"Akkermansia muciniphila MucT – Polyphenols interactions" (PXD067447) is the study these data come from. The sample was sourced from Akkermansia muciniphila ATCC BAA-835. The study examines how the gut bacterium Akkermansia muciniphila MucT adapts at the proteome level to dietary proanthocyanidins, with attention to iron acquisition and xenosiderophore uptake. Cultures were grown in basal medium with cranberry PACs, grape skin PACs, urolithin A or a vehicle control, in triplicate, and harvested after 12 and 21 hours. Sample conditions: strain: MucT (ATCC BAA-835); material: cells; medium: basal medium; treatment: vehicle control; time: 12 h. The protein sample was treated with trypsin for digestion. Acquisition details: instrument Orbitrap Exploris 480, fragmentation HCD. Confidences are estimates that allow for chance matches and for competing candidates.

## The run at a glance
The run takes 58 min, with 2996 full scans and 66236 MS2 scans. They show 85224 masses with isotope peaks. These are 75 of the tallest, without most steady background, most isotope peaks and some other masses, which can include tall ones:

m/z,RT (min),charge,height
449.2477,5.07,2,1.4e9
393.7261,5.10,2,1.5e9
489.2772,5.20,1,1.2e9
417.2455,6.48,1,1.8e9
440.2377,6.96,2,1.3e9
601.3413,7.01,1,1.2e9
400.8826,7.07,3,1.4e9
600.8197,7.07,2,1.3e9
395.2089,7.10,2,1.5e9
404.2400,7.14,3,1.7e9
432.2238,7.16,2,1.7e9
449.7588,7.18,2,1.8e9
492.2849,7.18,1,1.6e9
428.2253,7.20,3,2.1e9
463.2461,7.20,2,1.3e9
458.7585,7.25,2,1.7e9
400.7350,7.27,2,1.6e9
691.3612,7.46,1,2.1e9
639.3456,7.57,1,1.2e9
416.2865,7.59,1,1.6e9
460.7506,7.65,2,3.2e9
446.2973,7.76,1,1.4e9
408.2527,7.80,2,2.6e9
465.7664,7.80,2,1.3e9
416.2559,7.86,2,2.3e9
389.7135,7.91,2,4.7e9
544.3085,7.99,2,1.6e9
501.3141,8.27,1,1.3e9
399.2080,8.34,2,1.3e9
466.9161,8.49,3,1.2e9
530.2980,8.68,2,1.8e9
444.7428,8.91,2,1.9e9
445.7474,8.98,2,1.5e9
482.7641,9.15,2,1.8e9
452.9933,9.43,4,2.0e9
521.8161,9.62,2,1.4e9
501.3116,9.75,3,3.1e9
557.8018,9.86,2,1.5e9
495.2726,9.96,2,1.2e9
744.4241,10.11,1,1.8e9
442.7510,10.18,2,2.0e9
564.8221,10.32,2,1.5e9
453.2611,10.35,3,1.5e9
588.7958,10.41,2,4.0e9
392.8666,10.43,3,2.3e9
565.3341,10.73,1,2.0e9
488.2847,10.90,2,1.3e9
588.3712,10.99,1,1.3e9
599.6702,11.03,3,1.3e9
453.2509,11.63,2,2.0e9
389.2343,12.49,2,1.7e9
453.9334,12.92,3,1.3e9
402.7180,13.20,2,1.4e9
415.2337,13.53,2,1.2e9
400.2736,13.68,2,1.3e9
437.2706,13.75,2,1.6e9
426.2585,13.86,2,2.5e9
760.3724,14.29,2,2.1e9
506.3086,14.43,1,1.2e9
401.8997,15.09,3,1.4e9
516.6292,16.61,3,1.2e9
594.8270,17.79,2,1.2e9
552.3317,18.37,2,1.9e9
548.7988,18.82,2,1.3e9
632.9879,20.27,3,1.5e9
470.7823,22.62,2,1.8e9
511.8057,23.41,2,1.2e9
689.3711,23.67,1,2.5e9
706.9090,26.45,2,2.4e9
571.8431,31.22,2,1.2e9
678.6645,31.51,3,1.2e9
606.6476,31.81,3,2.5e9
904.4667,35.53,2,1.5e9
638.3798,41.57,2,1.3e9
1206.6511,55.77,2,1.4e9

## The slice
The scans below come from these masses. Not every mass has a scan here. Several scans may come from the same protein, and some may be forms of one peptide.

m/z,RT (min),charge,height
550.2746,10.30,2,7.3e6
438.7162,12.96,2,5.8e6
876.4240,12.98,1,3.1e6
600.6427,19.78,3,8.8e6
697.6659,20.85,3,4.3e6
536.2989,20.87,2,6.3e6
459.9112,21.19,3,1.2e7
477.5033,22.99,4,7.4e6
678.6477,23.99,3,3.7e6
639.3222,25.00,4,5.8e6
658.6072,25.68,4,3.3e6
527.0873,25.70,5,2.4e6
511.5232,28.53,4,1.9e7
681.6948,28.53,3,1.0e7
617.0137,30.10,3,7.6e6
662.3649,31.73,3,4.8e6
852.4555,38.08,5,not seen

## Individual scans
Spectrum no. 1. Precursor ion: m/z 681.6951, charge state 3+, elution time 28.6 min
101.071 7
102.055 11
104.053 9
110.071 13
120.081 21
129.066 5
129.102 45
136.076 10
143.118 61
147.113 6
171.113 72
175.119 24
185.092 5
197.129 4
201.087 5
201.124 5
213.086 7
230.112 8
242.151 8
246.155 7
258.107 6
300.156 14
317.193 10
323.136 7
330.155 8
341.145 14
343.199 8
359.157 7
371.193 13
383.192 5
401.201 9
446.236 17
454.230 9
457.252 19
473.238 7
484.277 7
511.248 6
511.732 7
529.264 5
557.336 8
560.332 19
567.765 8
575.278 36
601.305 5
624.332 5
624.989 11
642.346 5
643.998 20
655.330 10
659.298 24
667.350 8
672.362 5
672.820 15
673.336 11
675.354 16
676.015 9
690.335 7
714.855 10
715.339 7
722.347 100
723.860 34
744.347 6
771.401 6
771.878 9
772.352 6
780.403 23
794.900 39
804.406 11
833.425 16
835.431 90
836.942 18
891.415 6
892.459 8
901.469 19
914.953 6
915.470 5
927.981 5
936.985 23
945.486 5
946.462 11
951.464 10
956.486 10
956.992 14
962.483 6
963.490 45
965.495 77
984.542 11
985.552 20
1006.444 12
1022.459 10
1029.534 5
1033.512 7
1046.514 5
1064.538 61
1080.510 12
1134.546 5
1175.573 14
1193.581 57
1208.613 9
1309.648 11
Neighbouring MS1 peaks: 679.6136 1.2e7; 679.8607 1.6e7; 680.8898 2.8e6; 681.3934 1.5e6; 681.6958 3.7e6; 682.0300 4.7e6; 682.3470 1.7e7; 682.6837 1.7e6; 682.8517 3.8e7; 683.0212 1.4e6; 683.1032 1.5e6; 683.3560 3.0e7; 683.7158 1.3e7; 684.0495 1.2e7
Shortlist:
  LGAELLHTKEFEDWAKR 0.99
Explained peaks:
965.495 y16(2+)
171.113 b2
143.118 a2
723.860 y11(2+)
175.119 y1
936.985 y15(2+)
780.403 y12(2+)
120.081 F immonium
643.998 y16(3+)
901.469 y14(2+)
560.332 y4
836.942 y13(2+)
675.354 y5
956.992 y16-NH3(2+)
371.193 b4
110.071 H immonium
1080.510 y8
1309.648 y10
624.989 y15(3+)
804.406 y6
102.055 E immonium
951.464 y7
714.855 y11-H2O(2+)
956.486 y16-H2O(2+)
655.330 y10(2+)
1208.613 y9
676.015 p-NH3(3+)
242.151 b3
892.459 y14-H2O(2+)
343.199 a4
101.071 int. GA-CO
484.277 b5
715.339 y11-NH3(2+)
258.107 int. GAE
771.401 y12-H2O(2+)
129.066 int. GA
927.981 y15-H2O(2+)
201.087 int. AE

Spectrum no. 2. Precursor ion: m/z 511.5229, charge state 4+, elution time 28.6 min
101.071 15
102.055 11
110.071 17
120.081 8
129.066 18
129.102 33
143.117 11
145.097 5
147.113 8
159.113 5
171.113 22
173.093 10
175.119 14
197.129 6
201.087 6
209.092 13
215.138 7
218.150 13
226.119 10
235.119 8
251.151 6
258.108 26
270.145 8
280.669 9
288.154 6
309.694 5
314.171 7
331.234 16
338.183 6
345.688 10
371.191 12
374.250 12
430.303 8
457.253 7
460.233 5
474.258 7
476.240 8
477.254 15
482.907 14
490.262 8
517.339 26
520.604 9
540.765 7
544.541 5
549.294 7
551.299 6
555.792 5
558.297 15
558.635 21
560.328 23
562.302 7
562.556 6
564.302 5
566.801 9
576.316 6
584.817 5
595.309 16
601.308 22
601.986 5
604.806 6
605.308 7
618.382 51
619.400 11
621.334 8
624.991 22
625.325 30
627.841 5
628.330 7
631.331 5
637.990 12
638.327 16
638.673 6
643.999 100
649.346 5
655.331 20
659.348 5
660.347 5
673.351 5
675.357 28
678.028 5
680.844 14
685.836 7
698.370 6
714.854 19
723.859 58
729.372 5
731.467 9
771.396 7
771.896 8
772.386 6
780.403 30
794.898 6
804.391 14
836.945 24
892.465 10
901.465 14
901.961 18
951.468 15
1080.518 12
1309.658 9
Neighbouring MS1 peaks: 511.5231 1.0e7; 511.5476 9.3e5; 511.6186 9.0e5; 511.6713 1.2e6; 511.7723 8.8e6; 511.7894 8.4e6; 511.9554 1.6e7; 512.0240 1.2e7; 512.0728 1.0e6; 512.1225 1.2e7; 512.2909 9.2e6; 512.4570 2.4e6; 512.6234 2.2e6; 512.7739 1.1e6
The same neutral mass as scan 1, at another charge and at about the same time. Recurring here: scan 1's y10, y10(2+), y11(2+), y12(2+), y13(2+), y14(2+), y15(3+) and y16(3+).
Shortlist:
  LGAELLHTKEFEDWAKR 0.99
Explained peaks:
643.999 y16(3+)
723.859 y11(2+)
780.403 y12(2+)
625.325 y15(3+) 13C
675.357 y5
258.108 int. GAE
836.945 y13(2+)
560.328 y4
624.991 y15(3+)
171.113 b2
601.308 y14(3+)
558.635 y13(3+) 13C
655.331 y10(2+)
714.854 y11-H2O(2+)
129.066 int. GA
901.961 y14(2+) 13C
110.071 H immonium
558.297 y13(3+)
101.071 int. GA-CO
951.468 y7
901.465 y14(2+)
175.119 y1
804.391 y6
482.907 y11(3+)
374.250 y3
371.191 b4
1080.518 y8
102.055 E immonium
143.117 a2
173.093 int. AE-CO
892.465 y14-H2O(2+)
520.604 y12(3+)
1309.658 y10
280.669 y4(2+)
476.240 y7(2+)
120.081 F immonium
771.896 y12-NH3(2+)
540.765 y8(2+)
605.308 y9(2+) 13C
771.396 y12-H2O(2+)
314.171 int. AEL
604.806 y9(2+)
338.183 y5(2+)
201.087 int. AE
251.151 int. LH

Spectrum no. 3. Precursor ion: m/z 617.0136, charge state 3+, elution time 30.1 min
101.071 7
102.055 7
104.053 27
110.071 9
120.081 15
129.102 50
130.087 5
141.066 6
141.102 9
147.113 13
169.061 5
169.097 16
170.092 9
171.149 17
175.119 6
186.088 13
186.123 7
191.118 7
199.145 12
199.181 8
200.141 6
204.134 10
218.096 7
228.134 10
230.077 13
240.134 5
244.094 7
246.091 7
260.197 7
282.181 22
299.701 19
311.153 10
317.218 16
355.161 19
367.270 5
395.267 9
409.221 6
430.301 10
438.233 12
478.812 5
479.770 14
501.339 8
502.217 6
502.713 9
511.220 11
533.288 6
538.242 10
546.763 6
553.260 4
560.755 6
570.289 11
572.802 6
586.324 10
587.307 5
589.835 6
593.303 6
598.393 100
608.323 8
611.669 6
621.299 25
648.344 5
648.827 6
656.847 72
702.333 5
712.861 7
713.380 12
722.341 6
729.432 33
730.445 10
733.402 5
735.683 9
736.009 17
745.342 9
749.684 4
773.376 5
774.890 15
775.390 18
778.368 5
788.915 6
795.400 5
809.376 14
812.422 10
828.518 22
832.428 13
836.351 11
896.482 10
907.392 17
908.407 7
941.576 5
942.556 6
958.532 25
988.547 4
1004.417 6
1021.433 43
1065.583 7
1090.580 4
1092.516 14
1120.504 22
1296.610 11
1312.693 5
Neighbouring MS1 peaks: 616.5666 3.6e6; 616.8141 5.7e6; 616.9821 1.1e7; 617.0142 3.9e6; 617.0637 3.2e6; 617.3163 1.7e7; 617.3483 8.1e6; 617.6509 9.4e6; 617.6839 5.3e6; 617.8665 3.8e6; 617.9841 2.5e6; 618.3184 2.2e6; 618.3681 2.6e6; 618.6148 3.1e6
Shortlist:
  VVLLKPSFGVSTPDAYR 0.90
Explained peaks:
621.299 y5
171.149 a2
317.218 b6-NH3(2+)
120.081 F immonium
809.376 y7
199.145 b2
1296.610 y12
311.153 y5(2+)
712.861 y13(2+)
409.221 y3
648.827 y12(2+)
175.119 y1
722.341 y6
941.576 b9
Likely co-fragmented peptide: ANSFRDSENVMPALLGK, charge 3, m/z 616.98; its peaks: y1 147.113, b2 186.088, y2 204.134, y4 430.301, y5 501.339, y6 598.393, y7 729.432, b8 907.392, b9 1021.433, b10 1120.504

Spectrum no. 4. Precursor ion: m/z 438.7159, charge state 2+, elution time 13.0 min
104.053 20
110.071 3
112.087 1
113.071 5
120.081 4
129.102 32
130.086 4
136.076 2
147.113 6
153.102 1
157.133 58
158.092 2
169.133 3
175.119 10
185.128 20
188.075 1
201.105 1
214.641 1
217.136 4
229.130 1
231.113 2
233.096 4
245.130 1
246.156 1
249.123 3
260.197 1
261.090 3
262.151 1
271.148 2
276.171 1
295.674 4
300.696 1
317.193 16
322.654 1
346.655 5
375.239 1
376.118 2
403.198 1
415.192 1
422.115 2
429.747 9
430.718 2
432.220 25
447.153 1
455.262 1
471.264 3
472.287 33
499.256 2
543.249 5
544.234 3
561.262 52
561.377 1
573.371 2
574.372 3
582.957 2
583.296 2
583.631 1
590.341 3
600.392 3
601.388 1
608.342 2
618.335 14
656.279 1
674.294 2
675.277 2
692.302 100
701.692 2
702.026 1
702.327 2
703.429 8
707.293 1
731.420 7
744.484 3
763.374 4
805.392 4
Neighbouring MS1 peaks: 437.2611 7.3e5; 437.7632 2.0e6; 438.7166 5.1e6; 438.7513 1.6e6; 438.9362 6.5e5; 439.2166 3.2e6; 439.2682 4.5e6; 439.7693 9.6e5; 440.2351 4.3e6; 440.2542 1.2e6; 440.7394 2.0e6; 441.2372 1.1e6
Shortlist:
  ALMEDAAR 0.99
Explained peaks:
692.302 y6
157.133 a2
561.262 y5
432.220 y4
104.053 M immonium
185.128 b2
317.193 y3
175.119 y1
346.655 y6(2+)
543.249 y5-H2O
805.392 y7
217.136 int. LM-CO
233.096 int. ME-CO
261.090 int. ME
544.234 y5-NH3
675.277 y6-NH3
158.092 y1-NH3
376.118 int. MED
674.294 y6-H2O
246.156 y2
415.192 y4-NH3
112.087 R-NH3 immonium
229.130 y2-NH3
403.198 y7(2+)
245.130 int. LM
447.153 int. MEDA

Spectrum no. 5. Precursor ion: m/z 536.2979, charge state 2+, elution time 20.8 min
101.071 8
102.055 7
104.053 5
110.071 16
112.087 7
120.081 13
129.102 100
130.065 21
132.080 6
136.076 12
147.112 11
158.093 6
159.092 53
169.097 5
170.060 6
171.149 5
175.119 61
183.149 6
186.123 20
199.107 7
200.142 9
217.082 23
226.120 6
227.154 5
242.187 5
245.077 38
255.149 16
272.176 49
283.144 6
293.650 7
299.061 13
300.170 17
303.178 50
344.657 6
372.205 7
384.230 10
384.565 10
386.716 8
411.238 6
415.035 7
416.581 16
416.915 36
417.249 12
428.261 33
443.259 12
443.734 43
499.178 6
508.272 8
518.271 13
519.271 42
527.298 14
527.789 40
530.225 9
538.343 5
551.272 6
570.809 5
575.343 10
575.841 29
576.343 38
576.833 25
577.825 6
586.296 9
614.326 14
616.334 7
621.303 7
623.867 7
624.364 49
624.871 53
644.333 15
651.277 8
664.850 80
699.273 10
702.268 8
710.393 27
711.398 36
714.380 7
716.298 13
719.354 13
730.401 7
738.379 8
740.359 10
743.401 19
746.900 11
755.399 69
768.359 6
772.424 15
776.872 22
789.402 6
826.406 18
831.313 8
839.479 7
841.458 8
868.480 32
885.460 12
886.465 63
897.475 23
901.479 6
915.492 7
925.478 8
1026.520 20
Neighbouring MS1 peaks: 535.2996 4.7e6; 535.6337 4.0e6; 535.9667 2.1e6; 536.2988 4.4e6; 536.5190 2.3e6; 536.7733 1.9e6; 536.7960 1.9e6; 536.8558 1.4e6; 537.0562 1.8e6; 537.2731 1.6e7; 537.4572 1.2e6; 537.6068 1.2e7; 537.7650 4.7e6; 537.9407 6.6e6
Shortlist:
  WLMGRPGVR 0.98
Explained peaks:
755.399 y7-NH3
175.119 y1
159.092 W immonium
272.176 a2
527.789 p-NH3(2+)
428.261 y4
868.480 y8-NH3
897.475 b8
300.170 b2
644.333 b5
772.424 y7
443.259 y8(2+)
386.716 y7(2+)
616.334 a5
112.087 R-NH3 immonium
158.093 y1-NH3
411.238 y4-NH3
104.053 M immonium

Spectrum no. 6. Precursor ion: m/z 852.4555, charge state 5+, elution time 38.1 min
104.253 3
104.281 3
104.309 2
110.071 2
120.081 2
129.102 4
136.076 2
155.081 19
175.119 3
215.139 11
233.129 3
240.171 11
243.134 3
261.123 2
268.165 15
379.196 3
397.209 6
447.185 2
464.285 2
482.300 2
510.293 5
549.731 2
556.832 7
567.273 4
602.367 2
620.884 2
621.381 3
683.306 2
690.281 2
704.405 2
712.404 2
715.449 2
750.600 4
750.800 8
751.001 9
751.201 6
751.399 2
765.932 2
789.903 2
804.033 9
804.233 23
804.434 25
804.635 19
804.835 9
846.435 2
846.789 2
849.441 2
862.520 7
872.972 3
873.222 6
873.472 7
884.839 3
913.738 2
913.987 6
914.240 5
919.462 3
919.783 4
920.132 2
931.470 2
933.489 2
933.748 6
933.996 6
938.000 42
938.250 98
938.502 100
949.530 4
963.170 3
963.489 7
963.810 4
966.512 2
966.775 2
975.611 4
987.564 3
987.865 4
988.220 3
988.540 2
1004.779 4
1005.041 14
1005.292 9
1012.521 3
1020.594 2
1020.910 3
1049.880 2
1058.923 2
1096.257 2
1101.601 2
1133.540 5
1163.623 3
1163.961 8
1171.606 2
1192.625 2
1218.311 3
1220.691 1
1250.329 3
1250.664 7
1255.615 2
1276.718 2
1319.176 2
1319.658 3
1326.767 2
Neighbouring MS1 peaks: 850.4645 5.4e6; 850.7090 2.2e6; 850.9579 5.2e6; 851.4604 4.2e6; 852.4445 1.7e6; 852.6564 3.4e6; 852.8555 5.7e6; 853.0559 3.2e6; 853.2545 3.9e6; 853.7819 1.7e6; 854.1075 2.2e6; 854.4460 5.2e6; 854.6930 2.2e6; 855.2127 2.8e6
Shortlist:
  ELPGIPYGEQDVDGHVLVNDLERPVFEKHLFLAEVKR 0.90
Explained peaks:
804.434 y35(5+) 13C2
804.233 y35(5+) 13C
804.635 y35(5+) 13C3
215.139 a2
804.033 y35(5+)
1163.961 y30(3+) 13C
1250.664 y32(3+) 13C
862.520 y7
556.832 y9(2+)
397.209 b4
510.293 b5
963.810 b26(3+)
975.611 y8
379.196 b4-H2O
243.134 b2
175.119 y1
1163.623 y30(3+)
621.381 y10(2+) 13C
1250.329 y32(3+)
715.449 y6
620.884 y10(2+)
482.300 a5
602.367 y5
120.081 F immonium
704.405 y17(3+)
1276.718 y21(2+)
1101.601 y28(3+)
110.071 H immonium
1058.923 y27(3+)
136.076 Y immonium

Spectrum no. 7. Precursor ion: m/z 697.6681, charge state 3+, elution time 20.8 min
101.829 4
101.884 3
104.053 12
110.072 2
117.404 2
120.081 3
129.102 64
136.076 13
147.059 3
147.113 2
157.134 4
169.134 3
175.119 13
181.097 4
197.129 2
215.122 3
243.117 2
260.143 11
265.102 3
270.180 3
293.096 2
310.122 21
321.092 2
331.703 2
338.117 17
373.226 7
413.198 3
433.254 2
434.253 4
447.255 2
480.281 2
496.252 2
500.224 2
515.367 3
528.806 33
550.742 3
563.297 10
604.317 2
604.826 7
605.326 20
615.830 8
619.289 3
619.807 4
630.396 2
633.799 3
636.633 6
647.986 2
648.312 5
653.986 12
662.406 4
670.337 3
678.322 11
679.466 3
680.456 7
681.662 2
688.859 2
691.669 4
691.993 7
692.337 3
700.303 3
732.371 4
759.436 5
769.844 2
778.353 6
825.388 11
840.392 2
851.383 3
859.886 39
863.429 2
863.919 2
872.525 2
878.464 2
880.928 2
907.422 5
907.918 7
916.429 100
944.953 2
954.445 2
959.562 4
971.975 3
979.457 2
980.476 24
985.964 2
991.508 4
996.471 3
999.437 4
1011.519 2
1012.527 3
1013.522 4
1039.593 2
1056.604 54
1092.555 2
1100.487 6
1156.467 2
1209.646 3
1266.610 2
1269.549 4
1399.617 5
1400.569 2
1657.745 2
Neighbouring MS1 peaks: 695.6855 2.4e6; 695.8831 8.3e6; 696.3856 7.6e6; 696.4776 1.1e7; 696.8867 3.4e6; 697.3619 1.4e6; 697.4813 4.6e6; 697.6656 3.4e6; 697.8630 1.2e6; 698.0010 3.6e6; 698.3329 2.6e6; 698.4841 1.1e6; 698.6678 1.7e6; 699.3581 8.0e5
Shortlist:
  VCYDQAEKFESEPVYRK 0.45
Explained peaks:
129.102 y1-H2O
136.076 Y immonium
691.993 p-NH3(3+)
691.669 p-H2O(3+)
662.406 y5
120.081 F immonium
996.471 y16(2+)
878.464 y7
147.113 y1
944.953 y15(2+)
331.703 y5(2+)
863.429 y14(2+)

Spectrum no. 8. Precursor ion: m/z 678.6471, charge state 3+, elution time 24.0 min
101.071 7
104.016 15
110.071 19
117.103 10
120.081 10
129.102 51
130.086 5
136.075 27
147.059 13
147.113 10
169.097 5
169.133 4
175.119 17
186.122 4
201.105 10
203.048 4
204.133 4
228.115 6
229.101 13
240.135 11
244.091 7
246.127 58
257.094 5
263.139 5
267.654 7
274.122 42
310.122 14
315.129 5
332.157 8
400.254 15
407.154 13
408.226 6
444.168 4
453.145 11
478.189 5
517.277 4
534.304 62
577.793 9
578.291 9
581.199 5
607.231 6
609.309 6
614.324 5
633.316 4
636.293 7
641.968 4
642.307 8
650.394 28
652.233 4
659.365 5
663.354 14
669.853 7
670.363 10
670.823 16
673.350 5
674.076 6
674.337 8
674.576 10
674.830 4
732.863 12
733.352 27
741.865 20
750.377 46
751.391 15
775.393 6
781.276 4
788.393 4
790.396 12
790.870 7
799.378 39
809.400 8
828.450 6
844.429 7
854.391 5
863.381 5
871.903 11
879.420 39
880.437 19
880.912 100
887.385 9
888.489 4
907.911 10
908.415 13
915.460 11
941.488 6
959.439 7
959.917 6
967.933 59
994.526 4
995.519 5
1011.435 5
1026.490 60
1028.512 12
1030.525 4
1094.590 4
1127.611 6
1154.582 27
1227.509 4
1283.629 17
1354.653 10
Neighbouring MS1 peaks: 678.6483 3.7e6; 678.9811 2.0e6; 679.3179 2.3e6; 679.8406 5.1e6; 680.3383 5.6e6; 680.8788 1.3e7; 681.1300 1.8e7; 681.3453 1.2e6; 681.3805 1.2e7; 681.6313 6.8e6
Shortlist:
  VC[+71.0371]YDQAEKFESEPVYR 0.90
Explained peaks:
880.912 y14(2+)
534.304 y4
1026.490 y8
967.933 y15(2+)
246.127 a2
750.377 y6
274.122 b2
879.420 y7
799.378 y13(2+)
1154.582 y9
136.075 Y immonium
733.352 y6-NH3
741.865 y12(2+)
175.119 y1
1283.629 y10
663.354 y5
407.154 int. YDQ
732.863 y12-H2O(2+)
453.145 int. C[+71.0371]YD
871.903 y14-H2O(2+)
120.081 F immonium
1354.653 y11
578.291 y9(2+) 13C
577.793 y9(2+)
790.870 y13-NH3(2+)
267.654 y4(2+)
101.071 Q immonium
244.091 int. DQ
315.129 int. DQA
263.139 int. VY
581.199 int. C[+71.0371]YDQ
633.316 y10-H2O(2+)
517.277 y4-NH3

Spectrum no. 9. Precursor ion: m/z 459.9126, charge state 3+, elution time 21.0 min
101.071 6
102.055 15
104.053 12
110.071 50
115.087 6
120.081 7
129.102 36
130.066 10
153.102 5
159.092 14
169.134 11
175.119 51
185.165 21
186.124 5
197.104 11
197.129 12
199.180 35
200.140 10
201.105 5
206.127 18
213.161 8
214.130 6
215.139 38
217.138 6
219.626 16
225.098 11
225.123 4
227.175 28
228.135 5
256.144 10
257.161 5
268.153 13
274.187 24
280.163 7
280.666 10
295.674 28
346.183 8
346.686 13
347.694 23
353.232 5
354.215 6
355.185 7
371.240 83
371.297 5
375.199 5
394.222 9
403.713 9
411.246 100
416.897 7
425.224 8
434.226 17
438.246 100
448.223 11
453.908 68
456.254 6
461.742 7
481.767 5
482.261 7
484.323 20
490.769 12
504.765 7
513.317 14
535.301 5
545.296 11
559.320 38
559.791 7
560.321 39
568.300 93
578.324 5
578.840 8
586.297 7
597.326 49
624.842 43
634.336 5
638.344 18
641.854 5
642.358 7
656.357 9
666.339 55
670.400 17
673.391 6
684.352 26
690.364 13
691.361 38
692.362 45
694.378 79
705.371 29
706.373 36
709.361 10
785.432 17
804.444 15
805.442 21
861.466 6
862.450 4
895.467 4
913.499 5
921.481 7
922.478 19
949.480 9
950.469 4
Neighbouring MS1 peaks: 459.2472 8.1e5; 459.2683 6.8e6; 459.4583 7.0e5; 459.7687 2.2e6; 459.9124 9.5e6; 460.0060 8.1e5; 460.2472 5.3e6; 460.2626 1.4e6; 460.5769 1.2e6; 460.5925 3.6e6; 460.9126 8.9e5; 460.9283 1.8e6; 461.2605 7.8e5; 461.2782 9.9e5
Shortlist:
  ELGRPMPWHVR 0.99
Explained peaks:
438.246 b4-H2O
411.246 y3
568.300 y9(2+)
694.378 y5
453.908 p-H2O(3+)
666.339 b6-H2O
175.119 y1
110.071 H immonium
597.326 y4
624.842 y10(2+)
215.139 a2
684.352 b6
274.187 y2
347.694 y5(2+)
922.478 y7
206.127 y3(2+)
219.626 b4-H2O(2+)
102.055 a1
159.092 W immonium
268.153 b5-H2O(2+)
104.053 M immonium
949.480 b8-H2O
656.357 a6
394.222 y3-NH3
559.791 y9-NH3(2+)
461.742 y7(2+)
416.897 y10(3+)
214.130 int. GR
456.254 b4
257.161 y2-NH3
535.301 b5-H2O
225.123 b2-H2O

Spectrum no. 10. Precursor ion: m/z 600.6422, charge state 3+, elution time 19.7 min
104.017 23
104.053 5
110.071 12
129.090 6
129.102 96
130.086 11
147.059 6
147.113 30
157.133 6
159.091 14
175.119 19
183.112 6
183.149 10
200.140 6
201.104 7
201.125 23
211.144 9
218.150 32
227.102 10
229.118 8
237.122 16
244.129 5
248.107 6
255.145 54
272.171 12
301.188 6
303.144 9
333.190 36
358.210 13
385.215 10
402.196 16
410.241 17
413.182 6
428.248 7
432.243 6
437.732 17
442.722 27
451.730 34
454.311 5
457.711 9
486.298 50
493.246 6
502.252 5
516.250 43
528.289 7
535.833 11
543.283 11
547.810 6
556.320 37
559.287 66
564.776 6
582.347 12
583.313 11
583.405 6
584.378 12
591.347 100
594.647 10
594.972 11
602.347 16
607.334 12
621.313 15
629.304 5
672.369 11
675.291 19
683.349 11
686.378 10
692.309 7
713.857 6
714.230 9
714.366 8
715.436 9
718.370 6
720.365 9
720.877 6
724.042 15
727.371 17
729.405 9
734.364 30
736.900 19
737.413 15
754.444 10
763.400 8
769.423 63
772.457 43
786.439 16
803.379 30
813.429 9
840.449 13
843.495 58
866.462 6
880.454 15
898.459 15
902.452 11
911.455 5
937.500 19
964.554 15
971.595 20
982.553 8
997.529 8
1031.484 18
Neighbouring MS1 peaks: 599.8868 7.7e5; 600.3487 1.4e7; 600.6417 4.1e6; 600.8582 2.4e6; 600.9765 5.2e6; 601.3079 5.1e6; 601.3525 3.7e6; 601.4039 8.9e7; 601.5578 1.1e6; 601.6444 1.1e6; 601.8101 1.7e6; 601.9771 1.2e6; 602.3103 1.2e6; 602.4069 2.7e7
Shortlist:
  C[+71.0371]TGRGEKVEPLPEWK 0.85
Explained peaks:
129.102 y1-H2O
559.287 y4
769.423 y6
516.250 b9(2+)
333.190 y2
451.730 b8(2+)
147.113 y1
734.364 b13(2+)
803.379 b7
442.722 b8-H2O(2+)
675.291 b6
1031.484 b9
402.196 b7(2+)
880.454 y7-H2O
898.459 y7
621.313 b11(2+)
159.091 W immonium
130.086 y1-NH3
902.452 b8
594.972 p-NH3(3+)
672.369 y5
385.215 y6(2+)
594.647 p-H2O(3+)
813.429 y14(2+)
997.529 y8
248.107 a2
413.182 int. PEW
147.059 a1
564.776 b10(2+)

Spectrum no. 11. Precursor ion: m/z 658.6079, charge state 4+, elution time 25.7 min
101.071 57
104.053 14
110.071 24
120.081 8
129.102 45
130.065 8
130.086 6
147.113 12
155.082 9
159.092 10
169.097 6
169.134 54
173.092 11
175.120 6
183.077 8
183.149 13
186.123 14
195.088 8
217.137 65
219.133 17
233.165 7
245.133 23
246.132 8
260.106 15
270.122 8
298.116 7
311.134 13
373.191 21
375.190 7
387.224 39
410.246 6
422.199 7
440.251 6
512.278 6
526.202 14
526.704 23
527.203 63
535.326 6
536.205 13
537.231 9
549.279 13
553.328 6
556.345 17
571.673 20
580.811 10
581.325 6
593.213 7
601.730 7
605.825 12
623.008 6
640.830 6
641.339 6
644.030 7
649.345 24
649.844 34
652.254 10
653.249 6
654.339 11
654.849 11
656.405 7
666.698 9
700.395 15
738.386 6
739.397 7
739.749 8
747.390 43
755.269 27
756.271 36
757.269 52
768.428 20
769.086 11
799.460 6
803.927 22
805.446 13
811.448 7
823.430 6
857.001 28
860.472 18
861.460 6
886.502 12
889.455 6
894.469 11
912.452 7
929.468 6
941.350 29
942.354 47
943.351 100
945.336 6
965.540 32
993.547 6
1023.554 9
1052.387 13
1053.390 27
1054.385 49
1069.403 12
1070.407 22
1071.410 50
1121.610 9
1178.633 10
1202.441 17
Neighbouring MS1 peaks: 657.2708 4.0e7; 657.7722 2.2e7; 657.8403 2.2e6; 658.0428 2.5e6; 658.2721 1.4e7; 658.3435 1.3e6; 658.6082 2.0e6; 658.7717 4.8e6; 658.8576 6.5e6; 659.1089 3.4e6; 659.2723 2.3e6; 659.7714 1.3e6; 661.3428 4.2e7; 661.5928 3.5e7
Shortlist:
  EAQSTGKPILIWFHHSVGSPPSKK 0.99
Explained peaks:
101.071 Q immonium
129.102 y1-H2O
747.390 y13(2+)
965.540 y17(2+)
110.071 H immonium
803.927 y14(2+)
768.428 y21(3+)
860.472 y15(2+)
556.345 y5
700.395 y7
186.123 y5(3+)
311.134 b3-H2O
886.502 y9
147.113 y1
173.092 a2
894.469 b9-H2O
654.339 y12(2+)
580.811 y11(2+)
159.092 W immonium
1023.554 y10
1121.610 b11-NH3
183.077 b2-H2O
120.081 F immonium
644.030 y17(3+)
130.086 y1-NH3
738.386 y13-H2O(2+)
799.460 y8
512.278 y10(2+)

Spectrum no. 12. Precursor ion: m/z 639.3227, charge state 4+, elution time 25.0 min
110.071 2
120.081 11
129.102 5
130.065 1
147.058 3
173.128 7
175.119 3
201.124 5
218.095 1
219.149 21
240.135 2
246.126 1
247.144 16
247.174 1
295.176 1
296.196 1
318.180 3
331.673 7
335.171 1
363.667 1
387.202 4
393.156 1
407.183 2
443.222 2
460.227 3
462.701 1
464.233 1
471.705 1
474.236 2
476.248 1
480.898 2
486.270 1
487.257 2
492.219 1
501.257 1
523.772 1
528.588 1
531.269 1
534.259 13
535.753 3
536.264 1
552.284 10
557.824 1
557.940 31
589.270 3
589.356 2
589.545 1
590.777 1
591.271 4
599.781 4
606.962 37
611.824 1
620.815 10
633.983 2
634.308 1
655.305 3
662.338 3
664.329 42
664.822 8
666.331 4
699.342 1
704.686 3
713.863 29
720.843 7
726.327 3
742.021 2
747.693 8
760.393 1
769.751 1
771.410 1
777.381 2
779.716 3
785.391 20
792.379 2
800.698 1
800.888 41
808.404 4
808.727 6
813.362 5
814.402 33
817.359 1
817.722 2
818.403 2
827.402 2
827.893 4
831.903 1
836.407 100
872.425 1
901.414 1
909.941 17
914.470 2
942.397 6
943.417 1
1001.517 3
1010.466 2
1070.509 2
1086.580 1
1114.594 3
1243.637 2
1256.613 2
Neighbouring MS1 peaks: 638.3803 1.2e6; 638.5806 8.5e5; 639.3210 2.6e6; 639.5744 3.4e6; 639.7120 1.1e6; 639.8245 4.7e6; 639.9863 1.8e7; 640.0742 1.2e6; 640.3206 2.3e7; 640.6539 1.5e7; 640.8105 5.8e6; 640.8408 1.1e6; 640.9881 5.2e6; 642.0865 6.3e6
Shortlist:
  LSLEDRTWLLEQKESHENNGR 0.99
Explained peaks:
814.402 y20(3+)
785.391 y19(3+)
747.693 y18(3+)
173.128 a2
720.843 y12(2+)
942.397 y8
813.362 y7
201.124 b2
666.331 y16(3+)
591.271 y10-NH3(2+)
599.781 y10(2+)
704.686 y17(3+)
655.305 y11-H2O(2+)
1001.517 b8
589.270 y5
175.119 y1
1114.594 b9
726.327 y6
460.227 y4
535.753 y9(2+)
777.381 y13(2+)
110.071 H immonium
407.183 y7(2+)
480.898 y12(3+)
1070.509 y9
471.705 y8(2+)
590.777 y10-H2O(2+)
462.701 y8-H2O(2+)
501.257 b8(2+)
296.196 b3-H2O
363.667 y6(2+)

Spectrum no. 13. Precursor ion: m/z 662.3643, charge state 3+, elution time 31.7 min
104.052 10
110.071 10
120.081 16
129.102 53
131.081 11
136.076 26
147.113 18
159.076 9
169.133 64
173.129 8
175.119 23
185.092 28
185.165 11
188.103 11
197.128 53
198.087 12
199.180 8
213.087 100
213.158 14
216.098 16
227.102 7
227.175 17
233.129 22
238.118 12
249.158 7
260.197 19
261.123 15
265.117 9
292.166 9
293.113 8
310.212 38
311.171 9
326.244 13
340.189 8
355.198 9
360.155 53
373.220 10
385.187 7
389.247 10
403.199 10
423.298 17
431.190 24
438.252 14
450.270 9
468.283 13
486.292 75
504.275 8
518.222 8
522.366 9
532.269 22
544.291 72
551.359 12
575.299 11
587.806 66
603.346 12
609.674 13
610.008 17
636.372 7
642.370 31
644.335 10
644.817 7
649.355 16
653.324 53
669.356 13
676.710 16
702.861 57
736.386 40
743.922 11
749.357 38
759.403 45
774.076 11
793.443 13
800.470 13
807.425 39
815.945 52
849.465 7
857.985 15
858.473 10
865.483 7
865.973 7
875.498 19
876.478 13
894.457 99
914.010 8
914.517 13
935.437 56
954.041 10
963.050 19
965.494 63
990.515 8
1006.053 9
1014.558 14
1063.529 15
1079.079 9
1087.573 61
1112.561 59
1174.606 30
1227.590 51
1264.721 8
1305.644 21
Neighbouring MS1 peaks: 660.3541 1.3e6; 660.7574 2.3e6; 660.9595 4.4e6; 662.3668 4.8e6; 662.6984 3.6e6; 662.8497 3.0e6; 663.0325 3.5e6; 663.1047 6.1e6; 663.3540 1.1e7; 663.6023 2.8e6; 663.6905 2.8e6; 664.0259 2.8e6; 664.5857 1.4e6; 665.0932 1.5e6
Shortlist:
  GTPVLLVMSPDGSKVDTLR 0.99
Explained peaks:
544.291 y10(2+)
587.806 y11(2+)
1087.573 y10
702.861 y13(2+)
653.324 y12(2+)
815.945 y15(2+)
759.403 y14(2+)
807.425 y15-NH3(2+)
310.212 int. PVL
1174.606 y11
175.119 y1
1305.644 y12
875.498 y8
423.298 int. PVLL
610.008 y17(3+) 13C
438.252 y8(2+)
800.470 y7-H2O
326.244 int. VLL
609.674 y17(3+)
914.517 y17(2+) 13C
468.283 b5
238.118 b3-H2O
603.346 y5
131.081 a2
858.473 y8-NH3
389.247 y3
104.052 M immonium
159.076 b2
450.270 b5-H2O
355.198 b4
522.366 int. PVLLV
990.515 y9
914.010 y17(2+)
504.275 y4
644.817 y12-NH3(2+)
865.483 y16(2+)

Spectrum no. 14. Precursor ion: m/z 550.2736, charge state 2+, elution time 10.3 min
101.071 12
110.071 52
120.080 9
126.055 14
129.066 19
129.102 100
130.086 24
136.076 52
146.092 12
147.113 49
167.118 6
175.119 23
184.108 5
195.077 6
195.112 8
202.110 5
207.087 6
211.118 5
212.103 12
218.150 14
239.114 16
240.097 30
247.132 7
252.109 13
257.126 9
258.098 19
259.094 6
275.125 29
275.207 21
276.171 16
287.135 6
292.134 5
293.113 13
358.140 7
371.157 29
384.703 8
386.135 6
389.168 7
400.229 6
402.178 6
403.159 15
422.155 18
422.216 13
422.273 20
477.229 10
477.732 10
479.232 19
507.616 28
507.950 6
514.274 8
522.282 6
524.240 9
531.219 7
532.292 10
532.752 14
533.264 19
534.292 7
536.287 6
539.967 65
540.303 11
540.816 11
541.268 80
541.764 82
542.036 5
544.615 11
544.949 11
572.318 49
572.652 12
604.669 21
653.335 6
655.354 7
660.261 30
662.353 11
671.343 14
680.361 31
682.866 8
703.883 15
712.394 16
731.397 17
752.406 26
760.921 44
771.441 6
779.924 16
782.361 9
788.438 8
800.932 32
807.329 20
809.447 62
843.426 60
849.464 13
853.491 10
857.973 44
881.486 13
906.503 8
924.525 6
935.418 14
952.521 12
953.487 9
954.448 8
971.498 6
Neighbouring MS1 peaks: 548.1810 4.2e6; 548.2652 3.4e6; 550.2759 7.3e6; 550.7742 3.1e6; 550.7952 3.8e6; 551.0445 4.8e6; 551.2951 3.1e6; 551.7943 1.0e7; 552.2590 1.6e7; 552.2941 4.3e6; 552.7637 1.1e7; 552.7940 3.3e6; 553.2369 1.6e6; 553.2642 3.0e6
Shortlist:
  QQYEEFKK 0.99
Explained peaks:
129.102 y1-H2O
541.764 p-NH3(2+)
541.268 p-H2O(2+)
843.426 y6
136.076 Y immonium
147.113 y1
680.361 y5
240.097 b2-NH3
660.261 b5-H2O
130.086 y1-NH3
275.207 y2
807.329 b6-H2O
422.273 y3
422.155 int. YEE
239.114 b2-H2O
403.159 b3-NH3
935.418 b7-H2O
422.216 y6(2+)
101.071 a1
662.353 y5-H2O
477.732 y7-NH3(2+)
477.229 b7(2+)
257.126 b2
953.487 y7-H2O
120.080 F immonium
954.448 y7-NH3
531.219 b4-H2O
534.292 y4-NH3
971.498 y7
402.178 b3-H2O

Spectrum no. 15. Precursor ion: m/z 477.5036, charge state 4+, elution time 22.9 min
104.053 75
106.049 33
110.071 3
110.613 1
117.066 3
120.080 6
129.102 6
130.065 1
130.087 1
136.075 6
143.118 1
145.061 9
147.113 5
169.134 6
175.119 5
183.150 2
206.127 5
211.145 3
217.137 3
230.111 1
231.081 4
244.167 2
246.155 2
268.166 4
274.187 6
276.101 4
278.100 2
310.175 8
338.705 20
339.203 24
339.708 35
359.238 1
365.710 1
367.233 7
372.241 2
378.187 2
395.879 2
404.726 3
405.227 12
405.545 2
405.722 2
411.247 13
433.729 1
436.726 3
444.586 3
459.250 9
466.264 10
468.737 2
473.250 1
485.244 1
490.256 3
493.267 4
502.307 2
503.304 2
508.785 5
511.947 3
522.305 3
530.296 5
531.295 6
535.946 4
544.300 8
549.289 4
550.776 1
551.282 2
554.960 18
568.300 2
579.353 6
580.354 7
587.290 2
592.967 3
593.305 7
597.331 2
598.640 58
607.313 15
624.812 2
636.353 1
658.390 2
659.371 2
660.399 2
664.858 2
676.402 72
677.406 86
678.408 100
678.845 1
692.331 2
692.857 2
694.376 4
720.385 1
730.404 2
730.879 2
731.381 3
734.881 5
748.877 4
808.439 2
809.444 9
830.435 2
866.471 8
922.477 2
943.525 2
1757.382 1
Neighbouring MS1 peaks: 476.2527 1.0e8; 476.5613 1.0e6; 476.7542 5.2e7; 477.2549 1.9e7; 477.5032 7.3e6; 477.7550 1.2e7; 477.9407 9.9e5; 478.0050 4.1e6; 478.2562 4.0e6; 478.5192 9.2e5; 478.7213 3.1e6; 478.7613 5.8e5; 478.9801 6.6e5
Compared with scan 9, this peptide measures about 529.27 Da heavier. Shared peaks include scan 9's y1, y2, y3, y3(2+), y4, y5, y7 and y9(2+).
Shortlist:
  LMERELGRPMPWHVR 0.99
Explained peaks:
104.053 M immonium
598.640 y14(3+)
554.960 y13(3+)
607.313 b10(2+)
411.247 y3
274.187 y2
175.119 y1
206.127 y3(2+)
748.877 b12(2+)
694.376 y5
493.267 b8(2+)
511.947 y12(3+)
110.071 H immonium
217.137 a2
597.331 y4
568.300 y9(2+)
922.477 y7
378.187 b6-NH3(2+)
473.250 p-NH3(4+)
Likely co-fragmented peptide: SGMPLGVYK, charge 2, m/z 476.25; its peaks: b2 145.061, y1 147.113, b3 276.101, y2 310.175, y4 466.264, y5 579.353, y6 676.402

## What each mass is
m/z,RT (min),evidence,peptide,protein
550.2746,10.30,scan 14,QQYEEFKK,Uncharacterized protein (B2UQX5)
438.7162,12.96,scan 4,ALMEDAAR,ispE
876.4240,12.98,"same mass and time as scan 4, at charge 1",ALMEDAAR,ispE
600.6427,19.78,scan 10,C[+71.0371]TGRGEKVEPLPEWK,ispE
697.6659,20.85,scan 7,VCYDQAEKFESEPVYRK (only a guess),"Uncharacterized protein (B2UQX5), if the peptide is right"
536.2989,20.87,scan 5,WLMGRPGVR,ispE
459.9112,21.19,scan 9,ELGRPMPWHVR,ispE
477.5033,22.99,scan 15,LMERELGRPMPWHVR,ispE
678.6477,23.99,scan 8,VC[+71.0371]YDQAEKFESEPVYR,Uncharacterized protein (B2UQX5)
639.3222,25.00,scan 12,LSLEDRTWLLEQKESHENNGR,Uncharacterized protein (B2UQX5)
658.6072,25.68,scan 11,EAQSTGKPILIWFHHSVGSPPSKK,Uncharacterized protein (B2UQX5)
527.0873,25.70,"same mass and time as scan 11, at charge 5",EAQSTGKPILIWFHHSVGSPPSKK,Uncharacterized protein (B2UQX5)
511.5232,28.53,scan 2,LGAELLHTKEFEDWAKR,Uncharacterized protein (B2UQX5)
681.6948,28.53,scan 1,LGAELLHTKEFEDWAKR,Uncharacterized protein (B2UQX5)
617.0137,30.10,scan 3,VVLLKPSFGVSTPDAYR,ispE
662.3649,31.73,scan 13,GTPVLLVMSPDGSKVDTLR,Uncharacterized protein (B2UQX5)
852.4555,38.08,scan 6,ELPGIPYGEQDVDGHVLVNDLERPVFEKHLFLAEVKR,ispE

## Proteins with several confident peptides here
- Scans 1, 2, 8, 11, 12, 13 and 14: 6 peptides of Uncharacterized protein (Amuc_1034, B2UQX5). These scans cover residues 121-161, 166-181, 201-219, 242-249 and 298-318 of its 327 residues. Scan 7 may belong here too.
- Scans 3, 4, 5, 6, 9, 10 and 15: 7 peptides of 4-diphosphocytidyl-2-C-methyl-D-erythritol kinase (ispE, B2URD5). These scans cover residues 71-85, 145-159, 165-181, 188-233 and 256-263 of its 282 residues.